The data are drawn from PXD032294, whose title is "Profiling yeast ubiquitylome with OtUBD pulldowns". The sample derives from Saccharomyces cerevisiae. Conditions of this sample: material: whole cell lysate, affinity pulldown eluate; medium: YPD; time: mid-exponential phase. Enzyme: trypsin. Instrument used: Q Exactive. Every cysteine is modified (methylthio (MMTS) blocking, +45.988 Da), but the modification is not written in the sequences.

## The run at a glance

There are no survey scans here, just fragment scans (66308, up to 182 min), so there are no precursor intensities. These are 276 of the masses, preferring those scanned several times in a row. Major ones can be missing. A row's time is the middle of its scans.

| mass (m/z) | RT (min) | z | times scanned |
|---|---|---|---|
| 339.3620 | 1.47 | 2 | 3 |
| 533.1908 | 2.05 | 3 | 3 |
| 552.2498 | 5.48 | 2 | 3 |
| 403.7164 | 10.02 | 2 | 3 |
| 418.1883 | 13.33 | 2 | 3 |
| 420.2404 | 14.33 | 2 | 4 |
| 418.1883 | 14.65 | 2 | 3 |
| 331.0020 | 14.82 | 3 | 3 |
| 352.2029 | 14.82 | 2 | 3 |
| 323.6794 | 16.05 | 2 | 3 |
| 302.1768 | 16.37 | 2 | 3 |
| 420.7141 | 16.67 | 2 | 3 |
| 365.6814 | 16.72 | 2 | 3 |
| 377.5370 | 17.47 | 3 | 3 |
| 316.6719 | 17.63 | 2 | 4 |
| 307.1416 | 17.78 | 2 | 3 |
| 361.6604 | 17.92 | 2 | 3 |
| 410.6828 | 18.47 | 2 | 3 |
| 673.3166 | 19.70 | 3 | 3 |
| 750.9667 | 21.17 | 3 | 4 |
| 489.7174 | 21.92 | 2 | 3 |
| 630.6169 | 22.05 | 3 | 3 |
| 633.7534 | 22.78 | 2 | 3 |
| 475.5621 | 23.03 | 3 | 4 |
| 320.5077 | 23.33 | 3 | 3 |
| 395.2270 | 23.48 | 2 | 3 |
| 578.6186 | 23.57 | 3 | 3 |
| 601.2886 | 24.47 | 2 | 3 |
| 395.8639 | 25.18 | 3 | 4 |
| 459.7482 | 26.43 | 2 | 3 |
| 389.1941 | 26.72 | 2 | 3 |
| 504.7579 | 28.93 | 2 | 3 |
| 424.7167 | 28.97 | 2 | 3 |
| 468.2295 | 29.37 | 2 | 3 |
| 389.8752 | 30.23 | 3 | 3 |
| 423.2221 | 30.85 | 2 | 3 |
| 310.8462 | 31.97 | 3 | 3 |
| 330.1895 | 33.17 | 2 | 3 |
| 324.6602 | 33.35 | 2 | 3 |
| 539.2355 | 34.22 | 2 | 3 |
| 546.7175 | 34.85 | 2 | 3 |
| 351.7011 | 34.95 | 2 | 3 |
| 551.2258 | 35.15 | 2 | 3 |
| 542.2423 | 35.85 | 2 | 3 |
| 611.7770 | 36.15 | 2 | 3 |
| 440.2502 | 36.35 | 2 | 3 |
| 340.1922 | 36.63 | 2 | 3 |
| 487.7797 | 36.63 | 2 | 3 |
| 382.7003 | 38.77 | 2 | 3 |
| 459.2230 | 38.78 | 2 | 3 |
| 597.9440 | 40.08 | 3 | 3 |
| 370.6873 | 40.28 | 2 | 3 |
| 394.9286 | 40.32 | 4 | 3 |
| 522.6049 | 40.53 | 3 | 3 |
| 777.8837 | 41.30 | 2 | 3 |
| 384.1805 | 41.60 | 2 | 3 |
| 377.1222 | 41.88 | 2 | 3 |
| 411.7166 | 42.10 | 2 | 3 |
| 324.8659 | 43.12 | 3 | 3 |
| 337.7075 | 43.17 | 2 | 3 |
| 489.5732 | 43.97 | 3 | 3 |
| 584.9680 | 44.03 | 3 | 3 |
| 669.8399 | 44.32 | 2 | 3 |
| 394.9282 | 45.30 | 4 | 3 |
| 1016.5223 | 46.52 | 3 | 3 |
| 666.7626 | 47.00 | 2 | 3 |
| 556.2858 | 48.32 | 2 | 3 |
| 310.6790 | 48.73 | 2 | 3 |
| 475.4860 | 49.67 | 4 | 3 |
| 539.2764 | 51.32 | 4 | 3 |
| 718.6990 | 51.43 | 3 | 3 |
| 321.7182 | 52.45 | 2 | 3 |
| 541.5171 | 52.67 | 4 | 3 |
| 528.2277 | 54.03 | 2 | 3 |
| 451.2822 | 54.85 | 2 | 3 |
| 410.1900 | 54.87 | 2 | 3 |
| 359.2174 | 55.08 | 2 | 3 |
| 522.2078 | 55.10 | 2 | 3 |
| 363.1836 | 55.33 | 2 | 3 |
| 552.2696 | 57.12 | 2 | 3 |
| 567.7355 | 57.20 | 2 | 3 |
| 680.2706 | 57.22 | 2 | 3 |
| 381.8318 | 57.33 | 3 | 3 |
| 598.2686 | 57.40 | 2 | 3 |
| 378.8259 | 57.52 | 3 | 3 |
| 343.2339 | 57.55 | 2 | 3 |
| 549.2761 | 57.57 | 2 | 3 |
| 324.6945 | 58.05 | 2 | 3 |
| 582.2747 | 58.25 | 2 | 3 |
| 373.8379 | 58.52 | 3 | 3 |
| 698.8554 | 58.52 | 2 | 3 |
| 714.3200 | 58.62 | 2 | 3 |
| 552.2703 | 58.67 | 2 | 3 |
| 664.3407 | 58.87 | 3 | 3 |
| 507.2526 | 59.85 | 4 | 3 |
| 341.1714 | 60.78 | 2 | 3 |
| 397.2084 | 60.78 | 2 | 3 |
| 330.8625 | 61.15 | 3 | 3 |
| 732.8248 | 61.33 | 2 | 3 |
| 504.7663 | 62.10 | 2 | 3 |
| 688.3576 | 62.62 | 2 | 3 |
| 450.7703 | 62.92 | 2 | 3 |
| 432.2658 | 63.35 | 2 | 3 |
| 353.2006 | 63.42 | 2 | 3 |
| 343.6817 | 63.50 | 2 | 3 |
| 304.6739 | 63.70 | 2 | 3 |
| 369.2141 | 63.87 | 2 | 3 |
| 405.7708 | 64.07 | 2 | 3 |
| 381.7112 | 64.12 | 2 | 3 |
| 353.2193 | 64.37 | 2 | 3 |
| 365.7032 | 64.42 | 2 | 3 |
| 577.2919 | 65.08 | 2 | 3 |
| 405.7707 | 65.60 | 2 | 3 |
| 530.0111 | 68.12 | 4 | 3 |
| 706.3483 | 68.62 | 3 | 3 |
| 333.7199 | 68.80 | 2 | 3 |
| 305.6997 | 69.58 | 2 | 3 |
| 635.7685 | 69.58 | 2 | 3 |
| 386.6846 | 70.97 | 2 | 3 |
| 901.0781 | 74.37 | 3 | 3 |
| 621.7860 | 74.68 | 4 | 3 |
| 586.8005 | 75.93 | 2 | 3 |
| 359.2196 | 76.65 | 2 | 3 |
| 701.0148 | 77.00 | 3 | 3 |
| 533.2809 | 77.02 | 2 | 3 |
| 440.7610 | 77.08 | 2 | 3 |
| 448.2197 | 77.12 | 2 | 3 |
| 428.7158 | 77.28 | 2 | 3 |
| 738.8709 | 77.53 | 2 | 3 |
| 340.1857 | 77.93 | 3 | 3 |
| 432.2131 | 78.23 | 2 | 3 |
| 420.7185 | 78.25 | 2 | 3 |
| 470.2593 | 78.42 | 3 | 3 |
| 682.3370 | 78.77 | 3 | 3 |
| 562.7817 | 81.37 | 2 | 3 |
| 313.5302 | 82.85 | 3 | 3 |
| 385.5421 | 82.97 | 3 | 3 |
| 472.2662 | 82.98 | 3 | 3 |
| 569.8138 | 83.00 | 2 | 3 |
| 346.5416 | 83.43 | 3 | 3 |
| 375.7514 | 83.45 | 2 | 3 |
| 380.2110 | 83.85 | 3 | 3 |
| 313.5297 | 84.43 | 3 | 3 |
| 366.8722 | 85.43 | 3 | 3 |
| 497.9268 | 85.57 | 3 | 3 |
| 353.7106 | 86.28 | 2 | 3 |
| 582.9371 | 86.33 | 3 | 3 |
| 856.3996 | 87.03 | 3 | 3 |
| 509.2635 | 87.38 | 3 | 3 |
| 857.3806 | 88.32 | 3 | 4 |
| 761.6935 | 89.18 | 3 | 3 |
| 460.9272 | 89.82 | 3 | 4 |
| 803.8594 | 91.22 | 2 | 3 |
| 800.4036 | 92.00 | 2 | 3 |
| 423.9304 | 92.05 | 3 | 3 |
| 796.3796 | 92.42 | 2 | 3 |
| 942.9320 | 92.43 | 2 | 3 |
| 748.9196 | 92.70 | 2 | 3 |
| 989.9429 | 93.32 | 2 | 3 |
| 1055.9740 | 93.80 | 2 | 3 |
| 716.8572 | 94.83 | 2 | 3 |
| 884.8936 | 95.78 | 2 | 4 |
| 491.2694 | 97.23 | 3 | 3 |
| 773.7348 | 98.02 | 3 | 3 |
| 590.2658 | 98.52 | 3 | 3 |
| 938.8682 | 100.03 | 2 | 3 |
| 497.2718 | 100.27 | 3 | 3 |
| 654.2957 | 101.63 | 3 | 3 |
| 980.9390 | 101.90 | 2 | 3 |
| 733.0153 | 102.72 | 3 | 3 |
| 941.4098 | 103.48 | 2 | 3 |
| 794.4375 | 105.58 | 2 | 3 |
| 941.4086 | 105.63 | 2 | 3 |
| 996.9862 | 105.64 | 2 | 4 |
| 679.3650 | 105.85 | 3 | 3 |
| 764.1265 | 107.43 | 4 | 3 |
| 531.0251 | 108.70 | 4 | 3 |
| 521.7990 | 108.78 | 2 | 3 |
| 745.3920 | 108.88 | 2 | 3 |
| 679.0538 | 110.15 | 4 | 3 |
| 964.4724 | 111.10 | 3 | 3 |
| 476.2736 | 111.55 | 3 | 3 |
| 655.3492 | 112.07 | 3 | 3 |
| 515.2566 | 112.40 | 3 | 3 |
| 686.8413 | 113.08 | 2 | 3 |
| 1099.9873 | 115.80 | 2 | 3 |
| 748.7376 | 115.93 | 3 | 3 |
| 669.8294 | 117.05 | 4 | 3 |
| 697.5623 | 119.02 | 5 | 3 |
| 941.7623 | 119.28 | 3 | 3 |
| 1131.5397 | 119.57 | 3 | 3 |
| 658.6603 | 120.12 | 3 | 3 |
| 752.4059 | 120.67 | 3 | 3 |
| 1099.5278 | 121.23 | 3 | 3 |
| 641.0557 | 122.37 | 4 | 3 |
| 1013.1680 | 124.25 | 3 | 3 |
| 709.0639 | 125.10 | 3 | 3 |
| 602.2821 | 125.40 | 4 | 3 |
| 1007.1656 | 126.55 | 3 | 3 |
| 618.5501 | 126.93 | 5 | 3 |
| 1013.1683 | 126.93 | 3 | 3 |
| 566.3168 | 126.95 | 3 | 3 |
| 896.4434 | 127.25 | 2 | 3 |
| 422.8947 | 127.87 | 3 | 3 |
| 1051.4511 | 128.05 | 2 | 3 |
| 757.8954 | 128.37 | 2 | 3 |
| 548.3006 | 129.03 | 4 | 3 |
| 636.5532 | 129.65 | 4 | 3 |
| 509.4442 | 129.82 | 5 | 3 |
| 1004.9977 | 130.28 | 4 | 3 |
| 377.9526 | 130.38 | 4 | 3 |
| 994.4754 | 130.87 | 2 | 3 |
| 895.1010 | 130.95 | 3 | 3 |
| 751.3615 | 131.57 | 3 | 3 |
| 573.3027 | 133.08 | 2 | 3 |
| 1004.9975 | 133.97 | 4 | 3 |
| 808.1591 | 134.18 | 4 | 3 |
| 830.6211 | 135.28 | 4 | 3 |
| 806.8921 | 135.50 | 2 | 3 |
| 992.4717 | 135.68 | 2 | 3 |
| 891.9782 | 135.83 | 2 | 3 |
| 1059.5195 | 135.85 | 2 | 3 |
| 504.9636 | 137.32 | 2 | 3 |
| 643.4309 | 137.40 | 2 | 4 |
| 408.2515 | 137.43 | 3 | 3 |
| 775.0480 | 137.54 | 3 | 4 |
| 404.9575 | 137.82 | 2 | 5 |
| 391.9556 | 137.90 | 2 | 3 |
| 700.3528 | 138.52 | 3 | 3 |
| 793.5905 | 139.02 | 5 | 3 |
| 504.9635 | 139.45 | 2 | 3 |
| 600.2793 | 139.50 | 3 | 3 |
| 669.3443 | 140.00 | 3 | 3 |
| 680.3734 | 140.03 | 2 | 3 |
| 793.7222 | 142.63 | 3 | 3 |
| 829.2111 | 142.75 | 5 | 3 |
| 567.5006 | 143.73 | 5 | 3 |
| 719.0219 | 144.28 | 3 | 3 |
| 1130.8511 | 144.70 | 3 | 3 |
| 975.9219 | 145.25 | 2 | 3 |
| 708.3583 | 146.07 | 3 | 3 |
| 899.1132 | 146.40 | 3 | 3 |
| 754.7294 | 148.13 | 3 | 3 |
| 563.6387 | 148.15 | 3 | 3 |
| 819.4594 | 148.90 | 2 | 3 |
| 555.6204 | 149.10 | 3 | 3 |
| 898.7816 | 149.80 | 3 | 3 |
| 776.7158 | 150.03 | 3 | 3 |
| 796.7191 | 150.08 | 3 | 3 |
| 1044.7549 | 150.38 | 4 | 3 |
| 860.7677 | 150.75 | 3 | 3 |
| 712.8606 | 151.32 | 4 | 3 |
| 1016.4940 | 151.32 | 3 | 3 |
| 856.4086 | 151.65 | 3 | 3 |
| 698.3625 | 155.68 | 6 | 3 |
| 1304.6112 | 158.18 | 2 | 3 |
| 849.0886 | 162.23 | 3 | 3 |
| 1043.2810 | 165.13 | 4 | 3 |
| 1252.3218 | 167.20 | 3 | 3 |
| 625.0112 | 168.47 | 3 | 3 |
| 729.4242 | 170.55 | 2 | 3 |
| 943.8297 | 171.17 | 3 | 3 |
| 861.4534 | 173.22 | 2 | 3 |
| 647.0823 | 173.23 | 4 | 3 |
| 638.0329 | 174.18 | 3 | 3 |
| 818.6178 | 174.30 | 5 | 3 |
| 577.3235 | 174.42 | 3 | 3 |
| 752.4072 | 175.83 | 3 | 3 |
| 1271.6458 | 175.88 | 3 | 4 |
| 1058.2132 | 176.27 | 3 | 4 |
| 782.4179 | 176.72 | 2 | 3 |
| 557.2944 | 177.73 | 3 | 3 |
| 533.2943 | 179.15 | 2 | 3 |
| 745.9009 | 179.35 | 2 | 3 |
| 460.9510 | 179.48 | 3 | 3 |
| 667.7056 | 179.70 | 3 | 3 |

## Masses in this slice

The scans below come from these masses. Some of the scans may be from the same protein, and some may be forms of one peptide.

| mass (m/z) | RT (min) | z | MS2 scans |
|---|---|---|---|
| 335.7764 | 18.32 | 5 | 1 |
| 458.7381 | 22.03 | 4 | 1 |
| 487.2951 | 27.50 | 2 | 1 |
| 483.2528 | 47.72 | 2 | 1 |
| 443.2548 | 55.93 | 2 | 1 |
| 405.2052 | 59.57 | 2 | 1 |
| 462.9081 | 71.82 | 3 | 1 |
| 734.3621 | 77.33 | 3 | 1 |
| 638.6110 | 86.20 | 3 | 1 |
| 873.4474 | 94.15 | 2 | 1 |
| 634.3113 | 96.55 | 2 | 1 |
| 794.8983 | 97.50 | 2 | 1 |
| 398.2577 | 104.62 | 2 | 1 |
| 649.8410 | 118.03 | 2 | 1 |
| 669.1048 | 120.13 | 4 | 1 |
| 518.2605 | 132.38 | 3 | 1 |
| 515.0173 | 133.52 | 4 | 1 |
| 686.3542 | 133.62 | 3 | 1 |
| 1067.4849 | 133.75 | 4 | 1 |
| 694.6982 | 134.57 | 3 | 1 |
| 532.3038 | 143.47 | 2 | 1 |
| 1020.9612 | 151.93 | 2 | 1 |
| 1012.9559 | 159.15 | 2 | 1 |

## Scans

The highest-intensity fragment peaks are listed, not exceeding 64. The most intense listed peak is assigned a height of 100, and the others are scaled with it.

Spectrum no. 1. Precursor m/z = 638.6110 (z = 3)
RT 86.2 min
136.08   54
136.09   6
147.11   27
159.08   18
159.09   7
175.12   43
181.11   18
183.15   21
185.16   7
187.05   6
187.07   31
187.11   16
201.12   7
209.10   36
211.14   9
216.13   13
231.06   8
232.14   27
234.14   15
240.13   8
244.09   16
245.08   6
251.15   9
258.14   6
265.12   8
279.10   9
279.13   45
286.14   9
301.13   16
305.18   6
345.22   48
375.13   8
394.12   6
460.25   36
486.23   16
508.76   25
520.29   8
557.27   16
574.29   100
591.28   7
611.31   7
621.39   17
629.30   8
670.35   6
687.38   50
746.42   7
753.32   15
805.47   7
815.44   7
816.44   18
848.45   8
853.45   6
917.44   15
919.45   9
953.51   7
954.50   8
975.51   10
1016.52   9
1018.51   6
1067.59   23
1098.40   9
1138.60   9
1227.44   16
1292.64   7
Matches:
1. SKNEMYDDDELNDLGR: near certain, 99%
Protein: Na(+)/H(+) antiporter (NHA1, Q99271)
Assigned peaks:
136.08 → immonium Y
175.12 → y1
216.13 → b2
231.06 → internal-DD
232.14 → y2
244.09 → internal-NE
245.08 → internal-DE
279.13 → y5-NH3²⁺
286.14 → internal-DLG
345.22 → y3
375.13 → internal-NEM
394.12 → internal-YDD
460.25 → y4
557.27 → y5-NH3
574.29 → y5
670.35 → y6-NH3
687.38 → y6
753.32 → b6
1098.40 → b9
1227.44 → b10

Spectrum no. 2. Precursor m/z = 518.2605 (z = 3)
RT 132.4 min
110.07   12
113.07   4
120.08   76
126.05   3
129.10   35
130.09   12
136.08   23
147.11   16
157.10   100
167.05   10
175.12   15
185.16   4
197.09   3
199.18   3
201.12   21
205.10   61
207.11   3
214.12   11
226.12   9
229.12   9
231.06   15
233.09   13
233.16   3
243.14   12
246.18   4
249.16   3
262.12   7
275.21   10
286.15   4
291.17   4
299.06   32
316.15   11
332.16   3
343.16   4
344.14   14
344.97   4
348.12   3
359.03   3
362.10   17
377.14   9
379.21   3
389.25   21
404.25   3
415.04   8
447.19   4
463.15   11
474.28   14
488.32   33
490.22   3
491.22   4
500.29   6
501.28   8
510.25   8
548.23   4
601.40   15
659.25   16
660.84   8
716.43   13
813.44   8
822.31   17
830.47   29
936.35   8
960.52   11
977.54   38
Matches:
1. TMDDIFNDIVNKK: near certain, 99%
Protein: Exocyst complex component SEC15 (SEC15, P22224)
Assigned peaks:
120.08 → immonium F
129.10 → y1-H2O
130.09 → y1-NH3
147.11 → y1
201.12 → internal-DI-CO
205.10 → a2
214.12 → internal-VN
229.12 → internal-DI
231.06 → internal-DD
233.09 → b2
243.14 → internal-NK
262.12 → internal-FN
275.21 → y2
343.16 → internal-NDI
344.14 → internal-DDI
348.12 → b3
362.10 → internal-MDD
377.14 → internal-FND
389.25 → y3
463.15 → b4
488.32 → y4
601.40 → y5
660.84 → y11²⁺
716.43 → y6
813.44 → y7-NH3
830.47 → y7
960.52 → y8-NH3
977.54 → y8

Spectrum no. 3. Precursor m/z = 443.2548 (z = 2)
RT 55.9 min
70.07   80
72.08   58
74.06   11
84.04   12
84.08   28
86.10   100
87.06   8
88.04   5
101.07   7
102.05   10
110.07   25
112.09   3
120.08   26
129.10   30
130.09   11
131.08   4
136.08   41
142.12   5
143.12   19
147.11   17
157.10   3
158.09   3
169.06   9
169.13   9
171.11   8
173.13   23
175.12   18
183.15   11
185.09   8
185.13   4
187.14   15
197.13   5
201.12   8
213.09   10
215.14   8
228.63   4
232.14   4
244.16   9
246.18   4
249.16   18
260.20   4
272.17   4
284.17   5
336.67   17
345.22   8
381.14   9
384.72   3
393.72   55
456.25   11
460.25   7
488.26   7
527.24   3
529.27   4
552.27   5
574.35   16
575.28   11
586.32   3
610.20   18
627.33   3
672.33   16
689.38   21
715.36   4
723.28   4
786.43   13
Matches:
1. VPDSVQLK: near certain, 99%
Protein: Phosphoribosylaminoimidazole carboxylase (ADE2, P21264)
Assigned peaks:
70.07 → immonium P
72.08 → immonium V
84.04 → immonium Q-NH3
84.08 → immonium K-NH3
86.10 → immonium L/I
88.04 → immonium D
101.07 → immonium Q
129.10 → y1-H2O
130.09 → y1-NH3
147.11 → y1
169.13 → a2
185.09 → internal-PD-CO
197.13 → b2
213.09 → internal-PD
244.16 → y4²⁺
260.20 → y2
384.72 → y7-H2O²⁺
393.72 → y7²⁺
527.24 → internal-PDSVQ
574.35 → y5
689.38 → y6
786.43 → y7

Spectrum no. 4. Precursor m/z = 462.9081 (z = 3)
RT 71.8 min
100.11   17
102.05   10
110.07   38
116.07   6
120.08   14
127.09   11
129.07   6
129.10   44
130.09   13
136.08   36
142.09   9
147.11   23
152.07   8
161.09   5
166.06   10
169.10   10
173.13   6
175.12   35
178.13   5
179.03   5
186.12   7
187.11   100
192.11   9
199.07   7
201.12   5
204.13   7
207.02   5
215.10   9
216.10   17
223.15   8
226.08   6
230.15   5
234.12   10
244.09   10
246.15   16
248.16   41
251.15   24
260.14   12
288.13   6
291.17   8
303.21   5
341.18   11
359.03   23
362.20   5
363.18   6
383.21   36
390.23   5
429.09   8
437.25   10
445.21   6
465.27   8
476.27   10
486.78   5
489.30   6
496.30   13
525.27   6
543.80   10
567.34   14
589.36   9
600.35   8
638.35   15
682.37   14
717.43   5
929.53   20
Matches:
1. DVNEPDKILDTK: near certain, 99%
Protein: Vacuolar cation-transporting ATPase YPK9 (YPK9, Q12697)
Assigned peaks:
102.05 → immonium E
116.07 → y2-NH3²⁺
129.10 → y1-H2O
130.09 → y1-NH3
147.11 → y1
187.11 → a2
215.10 → b2
230.15 → y2-H2O
248.16 → y2
341.18 → internal-PDK
363.18 → y3
465.27 → y8²⁺
476.27 → y4
589.36 → y5
682.37 → internal-PDKILD
929.53 → y8

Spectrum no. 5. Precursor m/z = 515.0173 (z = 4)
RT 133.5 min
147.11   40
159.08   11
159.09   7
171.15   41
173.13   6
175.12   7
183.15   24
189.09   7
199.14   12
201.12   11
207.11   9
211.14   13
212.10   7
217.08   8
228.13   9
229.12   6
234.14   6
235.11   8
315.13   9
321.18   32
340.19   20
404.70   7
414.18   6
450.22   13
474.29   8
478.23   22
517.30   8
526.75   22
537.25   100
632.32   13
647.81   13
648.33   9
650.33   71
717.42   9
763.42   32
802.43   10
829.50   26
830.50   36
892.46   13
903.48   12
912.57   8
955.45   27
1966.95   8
Matches:
1. KKSDAYDFPLEIISESSK: near certain, 99%
Protein: COPII coat assembly protein SEC16 (SEC16, P48415)
Assigned peaks:
147.11 → y1
173.13 → internal-IS-CO
183.15 → internal-PL-CO
189.09 → internal-SE-CO
201.12 → internal-IS
207.11 → internal-AY-CO
211.14 → internal-PL
217.08 → internal-SE
234.14 → y2
235.11 → internal-AY
321.18 → y3
340.19 → internal-PLE
450.22 → y4
478.23 → b8²⁺
526.75 → b9²⁺
537.25 → y5
632.32 → y6-H2O
647.81 → b11²⁺
650.33 → y6
763.42 → y7
892.46 → y8
955.45 → b8

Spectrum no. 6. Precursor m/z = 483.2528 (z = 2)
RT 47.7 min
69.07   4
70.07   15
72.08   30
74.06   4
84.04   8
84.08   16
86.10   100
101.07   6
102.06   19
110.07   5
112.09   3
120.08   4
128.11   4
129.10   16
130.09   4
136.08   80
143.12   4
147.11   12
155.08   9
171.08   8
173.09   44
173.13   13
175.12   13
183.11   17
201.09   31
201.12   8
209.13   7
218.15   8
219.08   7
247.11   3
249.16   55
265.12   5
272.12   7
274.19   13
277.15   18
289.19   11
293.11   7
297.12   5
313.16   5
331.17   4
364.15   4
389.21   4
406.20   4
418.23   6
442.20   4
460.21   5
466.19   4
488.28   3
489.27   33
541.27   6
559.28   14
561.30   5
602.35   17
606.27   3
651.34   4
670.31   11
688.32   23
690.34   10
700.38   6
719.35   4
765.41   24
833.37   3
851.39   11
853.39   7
Matches:
1. AEYIAEAAK: near certain, 99%
Protein: Anthranilate phosphoribosyltransferase (TRP4, P07285)
Assigned peaks:
84.04 → immonium E-H2O
84.08 → immonium K-NH3
86.10 → immonium L/I
102.06 → immonium E
129.10 → y1-H2O
130.09 → y1-NH3
136.08 → immonium Y
147.11 → y1
173.09 → a2
201.09 → b2
201.12 → y2-NH3
218.15 → y2
249.16 → internal-YI-CO
265.12 → internal-EY-CO
272.12 → internal-AEA
277.15 → internal-YI
289.19 → y3
293.11 → internal-EY
364.15 → b3
406.20 → internal-EYI
418.23 → y4
489.27 → y5
602.35 → y6
765.41 → y7

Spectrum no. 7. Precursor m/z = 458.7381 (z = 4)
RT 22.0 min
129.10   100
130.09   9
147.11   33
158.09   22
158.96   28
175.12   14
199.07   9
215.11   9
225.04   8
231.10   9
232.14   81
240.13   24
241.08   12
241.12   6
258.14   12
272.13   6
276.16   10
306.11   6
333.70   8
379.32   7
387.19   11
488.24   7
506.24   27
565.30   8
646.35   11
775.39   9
Matches:
1. KEEKPVQTEEKTEEK: very likely, 90%
Protein: Eukaryotic peptide chain release factor GTP-binding subunit (SUP35, P05453)
Assigned peaks:
129.10 → y1-H2O
130.09 → y1-NH3
147.11 → y1
240.13 → b2-H2O
241.12 → b2-NH3
258.14 → b2
276.16 → y2
387.19 → b3
488.24 → y4-H2O
506.24 → y4

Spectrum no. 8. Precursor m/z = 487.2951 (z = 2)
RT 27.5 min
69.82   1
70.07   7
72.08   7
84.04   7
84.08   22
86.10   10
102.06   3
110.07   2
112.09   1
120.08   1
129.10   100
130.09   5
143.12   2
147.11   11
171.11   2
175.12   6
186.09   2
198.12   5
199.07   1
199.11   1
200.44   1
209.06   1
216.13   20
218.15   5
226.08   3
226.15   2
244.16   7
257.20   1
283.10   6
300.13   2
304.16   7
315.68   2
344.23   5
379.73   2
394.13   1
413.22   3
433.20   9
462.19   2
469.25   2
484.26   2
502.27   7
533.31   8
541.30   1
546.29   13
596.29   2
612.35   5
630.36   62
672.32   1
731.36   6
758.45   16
Matches:
1. SKKPPAFAK: near certain, 99%
Protein: Eukaryotic peptide chain release factor GTP-binding subunit (SUP35, P05453)
Assigned peaks:
70.07 → immonium P
84.08 → immonium K-NH3
120.08 → immonium F
129.10 → y1-H2O
130.09 → y1-NH3
147.11 → y1
198.12 → b2-H2O
199.11 → b2-NH3
216.13 → b2
218.15 → y2
315.68 → y6²⁺
344.23 → b3
379.73 → y7²⁺
413.22 → internal-PPAF
484.26 → internal-PPAFA
533.31 → y5
630.36 → y6
758.45 → y7

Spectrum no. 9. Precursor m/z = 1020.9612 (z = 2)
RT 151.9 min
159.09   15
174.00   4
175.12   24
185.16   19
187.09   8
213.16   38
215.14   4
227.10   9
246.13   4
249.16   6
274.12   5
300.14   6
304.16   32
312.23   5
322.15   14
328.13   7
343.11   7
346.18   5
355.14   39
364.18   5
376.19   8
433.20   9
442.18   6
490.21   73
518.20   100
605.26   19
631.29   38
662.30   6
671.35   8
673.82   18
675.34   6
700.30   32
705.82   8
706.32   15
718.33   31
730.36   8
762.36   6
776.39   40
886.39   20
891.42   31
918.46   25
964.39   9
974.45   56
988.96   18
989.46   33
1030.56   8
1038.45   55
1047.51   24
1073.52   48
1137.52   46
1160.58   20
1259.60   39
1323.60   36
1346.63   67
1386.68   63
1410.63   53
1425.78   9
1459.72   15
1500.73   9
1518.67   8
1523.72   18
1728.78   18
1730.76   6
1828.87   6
Matches:
1. [Gln->pyro-Glu]-QGWYLSWVM[Oxidation]DTNKEER: near certain, 99%
Protein: Eukaryotic peptide chain release factor GTP-binding subunit (SUP35, P05453)
Assigned peaks:
159.09 → immonium W
175.12 → y1
274.12 → internal-SW
304.16 → y2
346.18 → internal-YLS-H2O
355.14 → b3
364.18 → internal-YLS
433.20 → y3
490.21 → a4
518.20 → b4
631.29 → b5
662.30 → y10²⁺
673.82 → y11-CH4SO²⁺
675.34 → y5
700.30 → b6-H2O
705.82 → y11²⁺
718.33 → b6
730.36 → y12-CH4SO²⁺
762.36 → y12²⁺
776.39 → y6
886.39 → b7-H2O
891.42 → y7
974.45 → y8-CH4SO
988.96 → precursor-CH4SO²⁺
989.46 → precursor-CH4SO²⁺ 13C
1038.45 → y8
1073.52 → y9-CH4SO
1137.52 → y9
1259.60 → y10-CH4SO
1323.60 → y10
1346.63 → y11-CH4SO
1410.63 → y11
1459.72 → y12-CH4SO
1523.72 → y12

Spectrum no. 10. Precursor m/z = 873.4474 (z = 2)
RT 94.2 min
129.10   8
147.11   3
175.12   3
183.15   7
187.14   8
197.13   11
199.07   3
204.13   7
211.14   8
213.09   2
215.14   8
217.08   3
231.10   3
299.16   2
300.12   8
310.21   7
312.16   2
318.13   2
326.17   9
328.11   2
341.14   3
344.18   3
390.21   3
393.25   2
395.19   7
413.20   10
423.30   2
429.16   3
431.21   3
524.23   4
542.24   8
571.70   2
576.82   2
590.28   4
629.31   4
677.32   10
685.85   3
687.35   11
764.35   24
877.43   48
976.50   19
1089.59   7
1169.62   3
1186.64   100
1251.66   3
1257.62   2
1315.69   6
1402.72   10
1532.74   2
Matches:
1. LTESEPLVLSSAEQSR: near certain, 99%
Protein: Vacuolar cation-transporting ATPase YPK9 (YPK9, Q12697)
Assigned peaks:
175.12 → y1
183.15 → internal-PL-CO
187.14 → a2
197.13 → b2-H2O
199.07 → internal-ES-H2O
211.14 → internal-PL
213.09 → internal-TE-H2O
215.14 → b2
217.08 → internal-ES
231.10 → internal-TE
300.12 → internal-TES-H2O
310.21 → internal-PLV
318.13 → internal-TES
326.17 → b3-H2O
344.18 → b3
390.21 → y3
413.20 → b4-H2O
423.30 → internal-PLVL
431.21 → b4
542.24 → b5-H2O
590.28 → y5
677.32 → y6
764.35 → y7
877.43 → y8
976.50 → y9
1089.59 → y10
1169.62 → y11-NH3
1186.64 → y11
1315.69 → y12
1402.72 → y13

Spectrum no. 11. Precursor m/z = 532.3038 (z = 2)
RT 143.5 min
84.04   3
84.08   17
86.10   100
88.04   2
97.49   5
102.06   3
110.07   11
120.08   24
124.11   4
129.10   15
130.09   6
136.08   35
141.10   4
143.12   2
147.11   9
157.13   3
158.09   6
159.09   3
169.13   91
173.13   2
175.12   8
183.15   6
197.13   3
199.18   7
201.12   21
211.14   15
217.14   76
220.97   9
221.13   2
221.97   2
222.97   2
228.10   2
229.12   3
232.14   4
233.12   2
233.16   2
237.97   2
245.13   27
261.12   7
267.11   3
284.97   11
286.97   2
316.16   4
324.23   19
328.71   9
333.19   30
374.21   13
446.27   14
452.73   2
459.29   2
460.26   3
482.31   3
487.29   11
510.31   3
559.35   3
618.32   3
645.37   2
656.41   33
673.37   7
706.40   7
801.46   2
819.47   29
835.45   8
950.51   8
Matches:
1. LMYPLIWK: near certain, 99%
Protein: Exocyst complex component SEC15 (SEC15, P22224)
Assigned peaks:
84.08 → immonium K-NH3
86.10 → immonium L/I
129.10 → y1-H2O
130.09 → y1-NH3
136.08 → immonium Y
147.11 → y1
159.09 → immonium W
183.15 → internal-PL-CO
211.14 → internal-PL
217.14 → a2
233.12 → internal-YP-CO
245.13 → b2
261.12 → internal-YP
316.16 → y2-NH3
324.23 → internal-PLI
328.71 → y5²⁺
333.19 → y2
374.21 → internal-YPL
446.27 → y3
487.29 → internal-YPLI
510.31 → internal-PLIW
618.32 → b5
656.41 → y5
819.47 → y6
950.51 → y7

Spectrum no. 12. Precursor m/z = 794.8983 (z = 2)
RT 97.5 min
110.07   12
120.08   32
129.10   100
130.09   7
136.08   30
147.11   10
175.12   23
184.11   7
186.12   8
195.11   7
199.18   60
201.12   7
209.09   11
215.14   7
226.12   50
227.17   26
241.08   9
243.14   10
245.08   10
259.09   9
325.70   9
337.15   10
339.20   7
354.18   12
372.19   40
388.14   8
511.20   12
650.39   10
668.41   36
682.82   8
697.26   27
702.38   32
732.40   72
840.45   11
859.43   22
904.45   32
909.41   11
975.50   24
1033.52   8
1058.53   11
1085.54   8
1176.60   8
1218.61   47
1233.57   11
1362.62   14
Matches:
1. IIEEEAGDPM[Oxidation]SILR: very likely, 90%
Protein: Protein interacting with Hsp90 1 (PIH1, P38768)
Assigned peaks:
175.12 → y1
199.18 → a2
227.17 → b2
388.14 → internal-EEE
668.41 → y6-CH4SO
732.40 → y6
840.45 → y8-CH4SO
904.45 → y8
975.50 → y9
1233.57 → y11
1362.62 → y12

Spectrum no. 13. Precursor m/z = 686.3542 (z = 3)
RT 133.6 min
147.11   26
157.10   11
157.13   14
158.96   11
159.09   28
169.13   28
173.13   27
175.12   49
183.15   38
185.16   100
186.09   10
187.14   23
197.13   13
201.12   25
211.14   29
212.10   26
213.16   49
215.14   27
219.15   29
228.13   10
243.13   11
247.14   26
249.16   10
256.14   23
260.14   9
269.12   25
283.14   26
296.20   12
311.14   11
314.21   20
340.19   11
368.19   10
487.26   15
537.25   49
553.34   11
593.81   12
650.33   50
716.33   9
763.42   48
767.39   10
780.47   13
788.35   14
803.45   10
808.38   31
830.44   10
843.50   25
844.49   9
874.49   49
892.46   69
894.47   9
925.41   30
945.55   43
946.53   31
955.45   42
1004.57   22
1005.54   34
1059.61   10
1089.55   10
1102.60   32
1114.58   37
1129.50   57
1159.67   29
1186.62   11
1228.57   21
Same neutral mass as scan 5, in a different charge state and at about the same time. The peaks in common include that scan's b8, y1, y5, y6, y7 and y8.
Matches:
1. KKSDAYDFPLEIISESSK: very likely, 90%
Protein: COPII coat assembly protein SEC16 (SEC16, P48415)
Assigned peaks:
147.11 → y1
296.20 → internal-IIS-H2O
314.21 → internal-IIS
340.19 → internal-PLE
537.25 → y5
650.33 → y6
763.42 → y7
808.38 → b7
892.46 → y8
955.45 → b8
1005.54 → y9
1102.60 → y10

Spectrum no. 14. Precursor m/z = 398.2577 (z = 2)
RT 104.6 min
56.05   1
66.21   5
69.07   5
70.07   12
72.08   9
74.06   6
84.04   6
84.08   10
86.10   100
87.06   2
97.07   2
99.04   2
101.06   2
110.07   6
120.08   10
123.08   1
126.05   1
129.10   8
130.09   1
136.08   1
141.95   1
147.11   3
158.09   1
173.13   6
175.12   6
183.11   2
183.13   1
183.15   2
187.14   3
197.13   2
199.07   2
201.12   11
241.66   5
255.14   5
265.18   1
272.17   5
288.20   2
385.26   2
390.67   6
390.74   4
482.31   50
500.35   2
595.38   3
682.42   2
Matches:
1. LSIPLPR: near certain, 99%
Protein: Protein interacting with Hsp90 1 (PIH1, P38768)
Assigned peaks:
70.07 → immonium P
86.10 → immonium L/I
158.09 → y1-NH3
173.13 → a2
175.12 → y1
183.11 → b2-H2O
201.12 → b2
241.66 → y4²⁺
255.14 → y2-NH3
272.17 → y2
385.26 → y3
482.31 → y4
682.42 → y6

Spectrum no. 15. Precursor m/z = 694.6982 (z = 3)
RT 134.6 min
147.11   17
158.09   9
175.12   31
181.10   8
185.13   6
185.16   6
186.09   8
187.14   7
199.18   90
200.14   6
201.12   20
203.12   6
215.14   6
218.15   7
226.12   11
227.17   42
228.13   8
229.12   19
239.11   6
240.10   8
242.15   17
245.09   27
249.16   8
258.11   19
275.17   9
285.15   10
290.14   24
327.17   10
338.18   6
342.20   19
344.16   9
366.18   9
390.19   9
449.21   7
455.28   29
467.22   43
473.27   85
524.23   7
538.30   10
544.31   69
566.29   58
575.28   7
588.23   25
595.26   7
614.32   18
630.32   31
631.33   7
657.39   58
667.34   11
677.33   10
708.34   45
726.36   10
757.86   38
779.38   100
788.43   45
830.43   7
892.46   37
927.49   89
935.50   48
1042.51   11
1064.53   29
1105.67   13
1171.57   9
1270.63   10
Matches:
1. LILDIPM[Oxidation]VEDPSLPKDDR: near certain, 99%
Protein: mRNA-capping enzyme subunit alpha (CEG1, Q01159)
Assigned peaks:
158.09 → y1-NH3
175.12 → y1
199.18 → a2
227.17 → b2
290.14 → y2
342.20 → internal-ILD
344.16 → internal-PM[Oxidation]V
455.28 → b4
588.23 → internal-PM[Oxidation]VED
630.32 → y5
757.86 → y13²⁺
830.43 → y7
927.49 → y8
1042.51 → y9
1171.57 → y10
1270.63 → y11

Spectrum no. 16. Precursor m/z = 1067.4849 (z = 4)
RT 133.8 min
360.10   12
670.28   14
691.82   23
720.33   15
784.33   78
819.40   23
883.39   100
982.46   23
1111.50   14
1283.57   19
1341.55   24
Matches:
1. ISESTHNTNNANVTSADALIKEQEEEVDDEVVNDM[Oxidation]FGGK selected as M+1: toss-up, 45%
2. ISESTHNTNNANVTSADALIKEQ[Deamidated]EEEVDDEVVNDM[Oxidation]FGGK: long shot, 5%
Protein: Eukaryotic peptide chain release factor GTP-binding subunit (SUP35, P05453), if the peptide is right
Assigned peaks (top candidate):
360.10 → internal-DDE
670.28 → y6
691.82 → b13²⁺
720.33 → y7-CH4SO
784.33 → y7
819.40 → y8-CH4SO
883.39 → y8
982.46 → y9
1111.50 → y10
1283.57 → b12
1341.55 → y12

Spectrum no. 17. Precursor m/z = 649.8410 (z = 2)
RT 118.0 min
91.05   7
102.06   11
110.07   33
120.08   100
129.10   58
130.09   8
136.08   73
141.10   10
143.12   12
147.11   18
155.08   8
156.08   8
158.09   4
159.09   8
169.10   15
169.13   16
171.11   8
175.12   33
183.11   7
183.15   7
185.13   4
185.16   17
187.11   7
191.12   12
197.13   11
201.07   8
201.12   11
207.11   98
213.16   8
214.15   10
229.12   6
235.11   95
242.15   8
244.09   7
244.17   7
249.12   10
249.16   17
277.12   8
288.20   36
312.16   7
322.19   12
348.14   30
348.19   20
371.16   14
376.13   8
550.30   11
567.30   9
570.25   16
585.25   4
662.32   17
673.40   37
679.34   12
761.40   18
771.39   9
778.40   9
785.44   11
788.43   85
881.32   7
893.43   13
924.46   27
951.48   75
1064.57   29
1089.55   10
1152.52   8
Matches:
1. SFLYN[Deamidated]GTNIIR: near certain, 99%
Protein: Vacuolar cation-transporting ATPase YPK9 (YPK9, Q12697)
Assigned peaks:
120.08 → immonium F
136.08 → immonium Y
158.09 → y1-NH3
175.12 → y1
207.11 → a2
235.11 → b2
288.20 → y2
348.19 → b3
673.40 → y6
771.39 → y7-NH3
788.43 → y7
951.48 → y8
1064.57 → y9

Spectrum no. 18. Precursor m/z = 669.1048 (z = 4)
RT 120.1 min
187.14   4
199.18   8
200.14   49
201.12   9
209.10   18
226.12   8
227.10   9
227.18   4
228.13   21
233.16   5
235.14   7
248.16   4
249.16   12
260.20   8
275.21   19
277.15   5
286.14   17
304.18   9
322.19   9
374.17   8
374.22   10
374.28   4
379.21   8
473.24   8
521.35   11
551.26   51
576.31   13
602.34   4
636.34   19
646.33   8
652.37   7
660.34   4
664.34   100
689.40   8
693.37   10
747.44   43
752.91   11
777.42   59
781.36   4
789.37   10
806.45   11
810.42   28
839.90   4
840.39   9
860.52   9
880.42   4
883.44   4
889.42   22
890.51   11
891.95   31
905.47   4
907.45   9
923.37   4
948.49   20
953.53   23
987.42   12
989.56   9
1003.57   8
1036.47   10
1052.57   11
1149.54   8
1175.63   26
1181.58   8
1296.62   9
Matches:
1. HALGN[Deamidated]GIILYDSNKGEELPEFVKK selected as M+1: very likely, 90%
Protein: Vitamin H transporter (VHT1, P53241)
Assigned peaks:
199.18 → internal-II-CO
209.10 → b2
227.10 → internal-PE
227.18 → internal-II
249.16 → internal-LY-CO
275.21 → y2
277.15 → internal-LY
286.14 → internal-LGN[Deamidated]
304.18 → b3-H2O
322.19 → b3
374.17 → internal-PEF
374.22 → y6²⁺
374.28 → y3
379.21 → b4
473.24 → internal-PEFV
521.35 → y4
551.26 → b6
636.34 → a7
646.33 → b7-H2O
652.37 → y11²⁺
664.34 → b7
747.44 → y6
752.91 → y13²⁺
777.42 → b8
810.42 → y14²⁺
860.52 → y7
883.44 → y15-NH3²⁺
890.51 → b9
891.95 → y15²⁺
948.49 → y16²⁺
989.56 → y8
1052.57 → y18-H2O²⁺
1175.63 → y10

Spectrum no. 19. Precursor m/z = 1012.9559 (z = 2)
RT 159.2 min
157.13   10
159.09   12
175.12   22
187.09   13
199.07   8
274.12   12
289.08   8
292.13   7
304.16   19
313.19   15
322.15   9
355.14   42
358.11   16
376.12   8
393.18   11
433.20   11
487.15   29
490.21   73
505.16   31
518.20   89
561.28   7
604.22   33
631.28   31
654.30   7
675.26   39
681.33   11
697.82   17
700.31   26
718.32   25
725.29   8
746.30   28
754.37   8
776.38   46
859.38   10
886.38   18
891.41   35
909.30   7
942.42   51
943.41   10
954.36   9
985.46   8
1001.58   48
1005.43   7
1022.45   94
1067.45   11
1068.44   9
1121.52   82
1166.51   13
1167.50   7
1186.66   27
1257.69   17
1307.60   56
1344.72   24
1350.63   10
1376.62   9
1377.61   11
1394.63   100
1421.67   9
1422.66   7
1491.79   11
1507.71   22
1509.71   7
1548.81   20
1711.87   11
Against scan 9, this peptide measures about 16.01 Da lighter. Recurring here: scan 9's b4, b5, b6, y1, y2, y3, y6 and y7. Shifted by that mass, divided by the ion's charge: scan 9's y8 to 1022.45, y9 to 1121.52, y10 to 1307.60, y10²⁺ to 654.30, y11 to 1394.63.
Matches:
1. [Gln->pyro-Glu]-QGWYLSWVMDTNKEER: very likely, 90%
Protein: Eukaryotic peptide chain release factor GTP-binding subunit (SUP35, P05453)
Assigned peaks:
159.09 → immonium W
175.12 → y1
274.12 → internal-SW
304.16 → y2
355.14 → b3
433.20 → y3
490.21 → a4
518.20 → b4
631.28 → b5
654.30 → y10²⁺
697.82 → y11²⁺
700.31 → b6-H2O
718.32 → b6
754.37 → y12²⁺
776.38 → y6
886.38 → b7-H2O
891.41 → y7
1005.43 → y8-NH3
1022.45 → y8
1121.52 → y9
1307.60 → y10
1376.62 → y11-H2O
1377.61 → y11-NH3
1394.63 → y11
1507.71 → y12

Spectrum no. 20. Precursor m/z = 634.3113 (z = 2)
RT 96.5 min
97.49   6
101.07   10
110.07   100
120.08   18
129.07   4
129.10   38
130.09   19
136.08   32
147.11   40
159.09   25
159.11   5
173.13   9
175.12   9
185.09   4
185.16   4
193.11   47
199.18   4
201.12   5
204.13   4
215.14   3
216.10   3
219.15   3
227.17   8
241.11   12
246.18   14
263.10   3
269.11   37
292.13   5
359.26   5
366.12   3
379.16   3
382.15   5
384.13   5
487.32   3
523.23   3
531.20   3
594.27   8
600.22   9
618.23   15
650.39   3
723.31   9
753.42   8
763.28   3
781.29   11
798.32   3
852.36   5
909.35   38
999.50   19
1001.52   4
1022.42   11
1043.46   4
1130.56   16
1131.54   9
Matches:
1. HMDFSYQLVK: near certain, 99%
Protein: mRNA-capping enzyme subunit alpha (CEG1, Q01159)
Assigned peaks:
101.07 → immonium Q
110.07 → immonium H
120.08 → immonium F
129.10 → y1-H2O
130.09 → y1-NH3
136.08 → immonium Y
147.11 → y1
241.11 → a2
246.18 → y2
263.10 → internal-DF
269.11 → b2
292.13 → internal-YQ
359.26 → y3
366.12 → b3-H2O
379.16 → internal-SYQ
382.15 → b6-H2O²⁺
384.13 → b3
487.32 → y4
531.20 → b4
600.22 → b5-H2O
618.23 → b5
650.39 → y5
763.28 → b6-H2O
781.29 → b6
909.35 → b7
999.50 → y8
1022.42 → b8
1130.56 → y9

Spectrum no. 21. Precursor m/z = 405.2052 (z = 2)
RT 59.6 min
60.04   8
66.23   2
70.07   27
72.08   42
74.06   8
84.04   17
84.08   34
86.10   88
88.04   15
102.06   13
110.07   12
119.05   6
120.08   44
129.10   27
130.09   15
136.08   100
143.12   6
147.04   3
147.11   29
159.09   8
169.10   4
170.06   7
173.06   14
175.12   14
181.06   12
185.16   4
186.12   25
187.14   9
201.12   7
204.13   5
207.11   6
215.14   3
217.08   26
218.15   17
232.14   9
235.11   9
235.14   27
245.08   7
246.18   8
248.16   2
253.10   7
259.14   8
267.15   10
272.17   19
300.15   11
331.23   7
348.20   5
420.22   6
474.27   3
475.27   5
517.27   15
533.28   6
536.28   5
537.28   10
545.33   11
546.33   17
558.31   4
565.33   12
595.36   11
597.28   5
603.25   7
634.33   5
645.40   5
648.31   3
Matches:
1. DESFLAK: very likely, 90%
Protein: Exocyst complex component SEC15 (SEC15, P22224)
Assigned peaks:
60.04 → immonium S
84.04 → immonium E-H2O
84.08 → immonium K-NH3
86.10 → immonium L/I
88.04 → a1
102.06 → immonium E
120.08 → immonium F
129.10 → y1-H2O
130.09 → y1-NH3
147.11 → y1
201.12 → y2-NH3
217.08 → a2
218.15 → y2
245.08 → b2
331.23 → y3
565.33 → y5

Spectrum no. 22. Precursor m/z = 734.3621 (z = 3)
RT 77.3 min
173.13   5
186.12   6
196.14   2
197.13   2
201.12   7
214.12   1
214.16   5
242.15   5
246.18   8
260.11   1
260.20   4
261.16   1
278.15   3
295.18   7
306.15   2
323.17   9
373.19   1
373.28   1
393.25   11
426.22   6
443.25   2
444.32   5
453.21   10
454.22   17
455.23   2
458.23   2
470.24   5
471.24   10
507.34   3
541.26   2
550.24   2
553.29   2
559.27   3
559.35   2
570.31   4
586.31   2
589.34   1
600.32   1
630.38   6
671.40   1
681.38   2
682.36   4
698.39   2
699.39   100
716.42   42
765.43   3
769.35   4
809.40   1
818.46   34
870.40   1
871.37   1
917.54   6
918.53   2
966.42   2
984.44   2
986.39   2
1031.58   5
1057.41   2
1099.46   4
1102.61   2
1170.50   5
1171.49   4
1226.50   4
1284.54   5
Matches:
1. ISESTHNTNN[Deamidated]ANVTSADALIK: very likely, 95%
Protein: Eukaryotic peptide chain release factor GTP-binding subunit (SUP35, P05453)
Assigned peaks:
173.13 → a2
186.12 → internal-NV-CO
201.12 → b2
214.12 → internal-NV
260.20 → y2
373.28 → y3
444.32 → y4
550.24 → b10²⁺
559.35 → y5
600.32 → y12-H2O²⁺
630.38 → y6
769.35 → b7
818.46 → y8
870.40 → b8
917.54 → y9
966.42 → b9-H2O
984.44 → b9
1031.58 → y10
1099.46 → b10
1102.61 → y11
1170.50 → b11
1284.54 → b12

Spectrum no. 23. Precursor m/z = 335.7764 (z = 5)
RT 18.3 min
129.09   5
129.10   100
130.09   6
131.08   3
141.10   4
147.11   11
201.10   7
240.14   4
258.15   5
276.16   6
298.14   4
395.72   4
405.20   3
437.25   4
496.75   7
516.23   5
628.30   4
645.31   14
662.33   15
Matches:
1. VGTKPAESDKKEEEK: near certain, 99%
Protein: Eukaryotic peptide chain release factor GTP-binding subunit (SUP35, P05453)
Assigned peaks:
129.10 → a2
130.09 → y1-NH3
147.11 → y1
240.14 → b3-H2O
258.15 → b3
276.16 → y2
298.14 → internal-PAE
395.72 → y6²⁺
405.20 → y3
496.75 → y8²⁺
516.23 → y4-H2O
628.30 → internal-PAESDK
645.31 → y11²⁺
662.33 → y5

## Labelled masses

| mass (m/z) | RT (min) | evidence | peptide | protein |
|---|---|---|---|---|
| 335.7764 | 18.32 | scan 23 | VGTKPAESDKKEEEK | SUP35 |
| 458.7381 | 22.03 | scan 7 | KEEKPVQTEEKTEEK | SUP35 |
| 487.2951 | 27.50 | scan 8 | SKKPPAFAK | SUP35 |
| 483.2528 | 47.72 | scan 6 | AEYIAEAAK | TRP4 |
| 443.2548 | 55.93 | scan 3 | VPDSVQLK | ADE2 |
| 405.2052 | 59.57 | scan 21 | DESFLAK | SEC15 |
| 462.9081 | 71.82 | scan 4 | DVNEPDKILDTK | YPK9 |
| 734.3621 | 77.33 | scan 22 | ISESTHNTNN[Deamidated]ANVTSADALIK | SUP35 |
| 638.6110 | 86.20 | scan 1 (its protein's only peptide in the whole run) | SKNEMYDDDELNDLGR | NHA1 (rests on one peptide) |
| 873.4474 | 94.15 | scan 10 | LTESEPLVLSSAEQSR | YPK9 |
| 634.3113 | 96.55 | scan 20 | HMDFSYQLVK | CEG1 |
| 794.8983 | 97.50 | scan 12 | IIEEEAGDPM[Oxidation]SILR | PIH1 |
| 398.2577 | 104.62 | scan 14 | LSIPLPR | PIH1 |
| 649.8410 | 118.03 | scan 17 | SFLYN[Deamidated]GTNIIR | YPK9 |
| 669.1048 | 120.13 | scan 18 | HALGN[Deamidated]GIILYDSNKGEELPEFVKK selected as M+1 | VHT1 |
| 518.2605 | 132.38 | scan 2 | TMDDIFNDIVNKK | SEC15 |
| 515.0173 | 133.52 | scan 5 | KKSDAYDFPLEIISESSK | SEC16 |
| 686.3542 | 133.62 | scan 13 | KKSDAYDFPLEIISESSK | SEC16 |
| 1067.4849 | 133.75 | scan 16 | ISESTHNTNNANVTSADALIKEQEEEVDDEVVNDM[Oxidation]FGGK selected as M+1 (only a guess) | SUP35, if the peptide is right |
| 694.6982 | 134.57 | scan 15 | LILDIPM[Oxidation]VEDPSLPKDDR | CEG1 |
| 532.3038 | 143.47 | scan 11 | LMYPLIWK | SEC15 |
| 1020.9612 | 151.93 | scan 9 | [Gln->pyro-Glu]-QGWYLSWVM[Oxidation]DTNKEER | SUP35 |
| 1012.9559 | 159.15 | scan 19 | [Gln->pyro-Glu]-QGWYLSWVMDTNKEER | SUP35 |

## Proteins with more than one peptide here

- Scans 2, 11 and 21: 3 peptides of Exocyst complex component SEC15 (SEC15, P22224). These scans cover residues 294-300, 343-350 and 593-605 of its 910 residues.
- Scans 4, 10 and 17: 3 peptides of Vacuolar cation-transporting ATPase YPK9 (YPK9, Q12697). These scans cover residues 94-109, 639-649 and 1095-1106 of its 1472 residues.
- Scans 7, 8, 9, 19, 22 and 23: 5 peptides of Eukaryotic peptide chain release factor GTP-binding subunit (SUP35, P05453). These scans cover residues 161-175, 195-209, 220-240, 305-320 and 629-637 of its 685 residues. Scan 16 may belong here too.
- Scans 12 and 14: 2 peptides of Protein interacting with Hsp90 1 (PIH1, P38768). These scans cover residues 189-202 and 314-320 of its 344 residues.
- Scans 15 and 20: 2 peptides of mRNA-capping enzyme subunit alpha (CEG1, Q01159). These scans cover residues 203-212 and 260-277 of its 459 residues.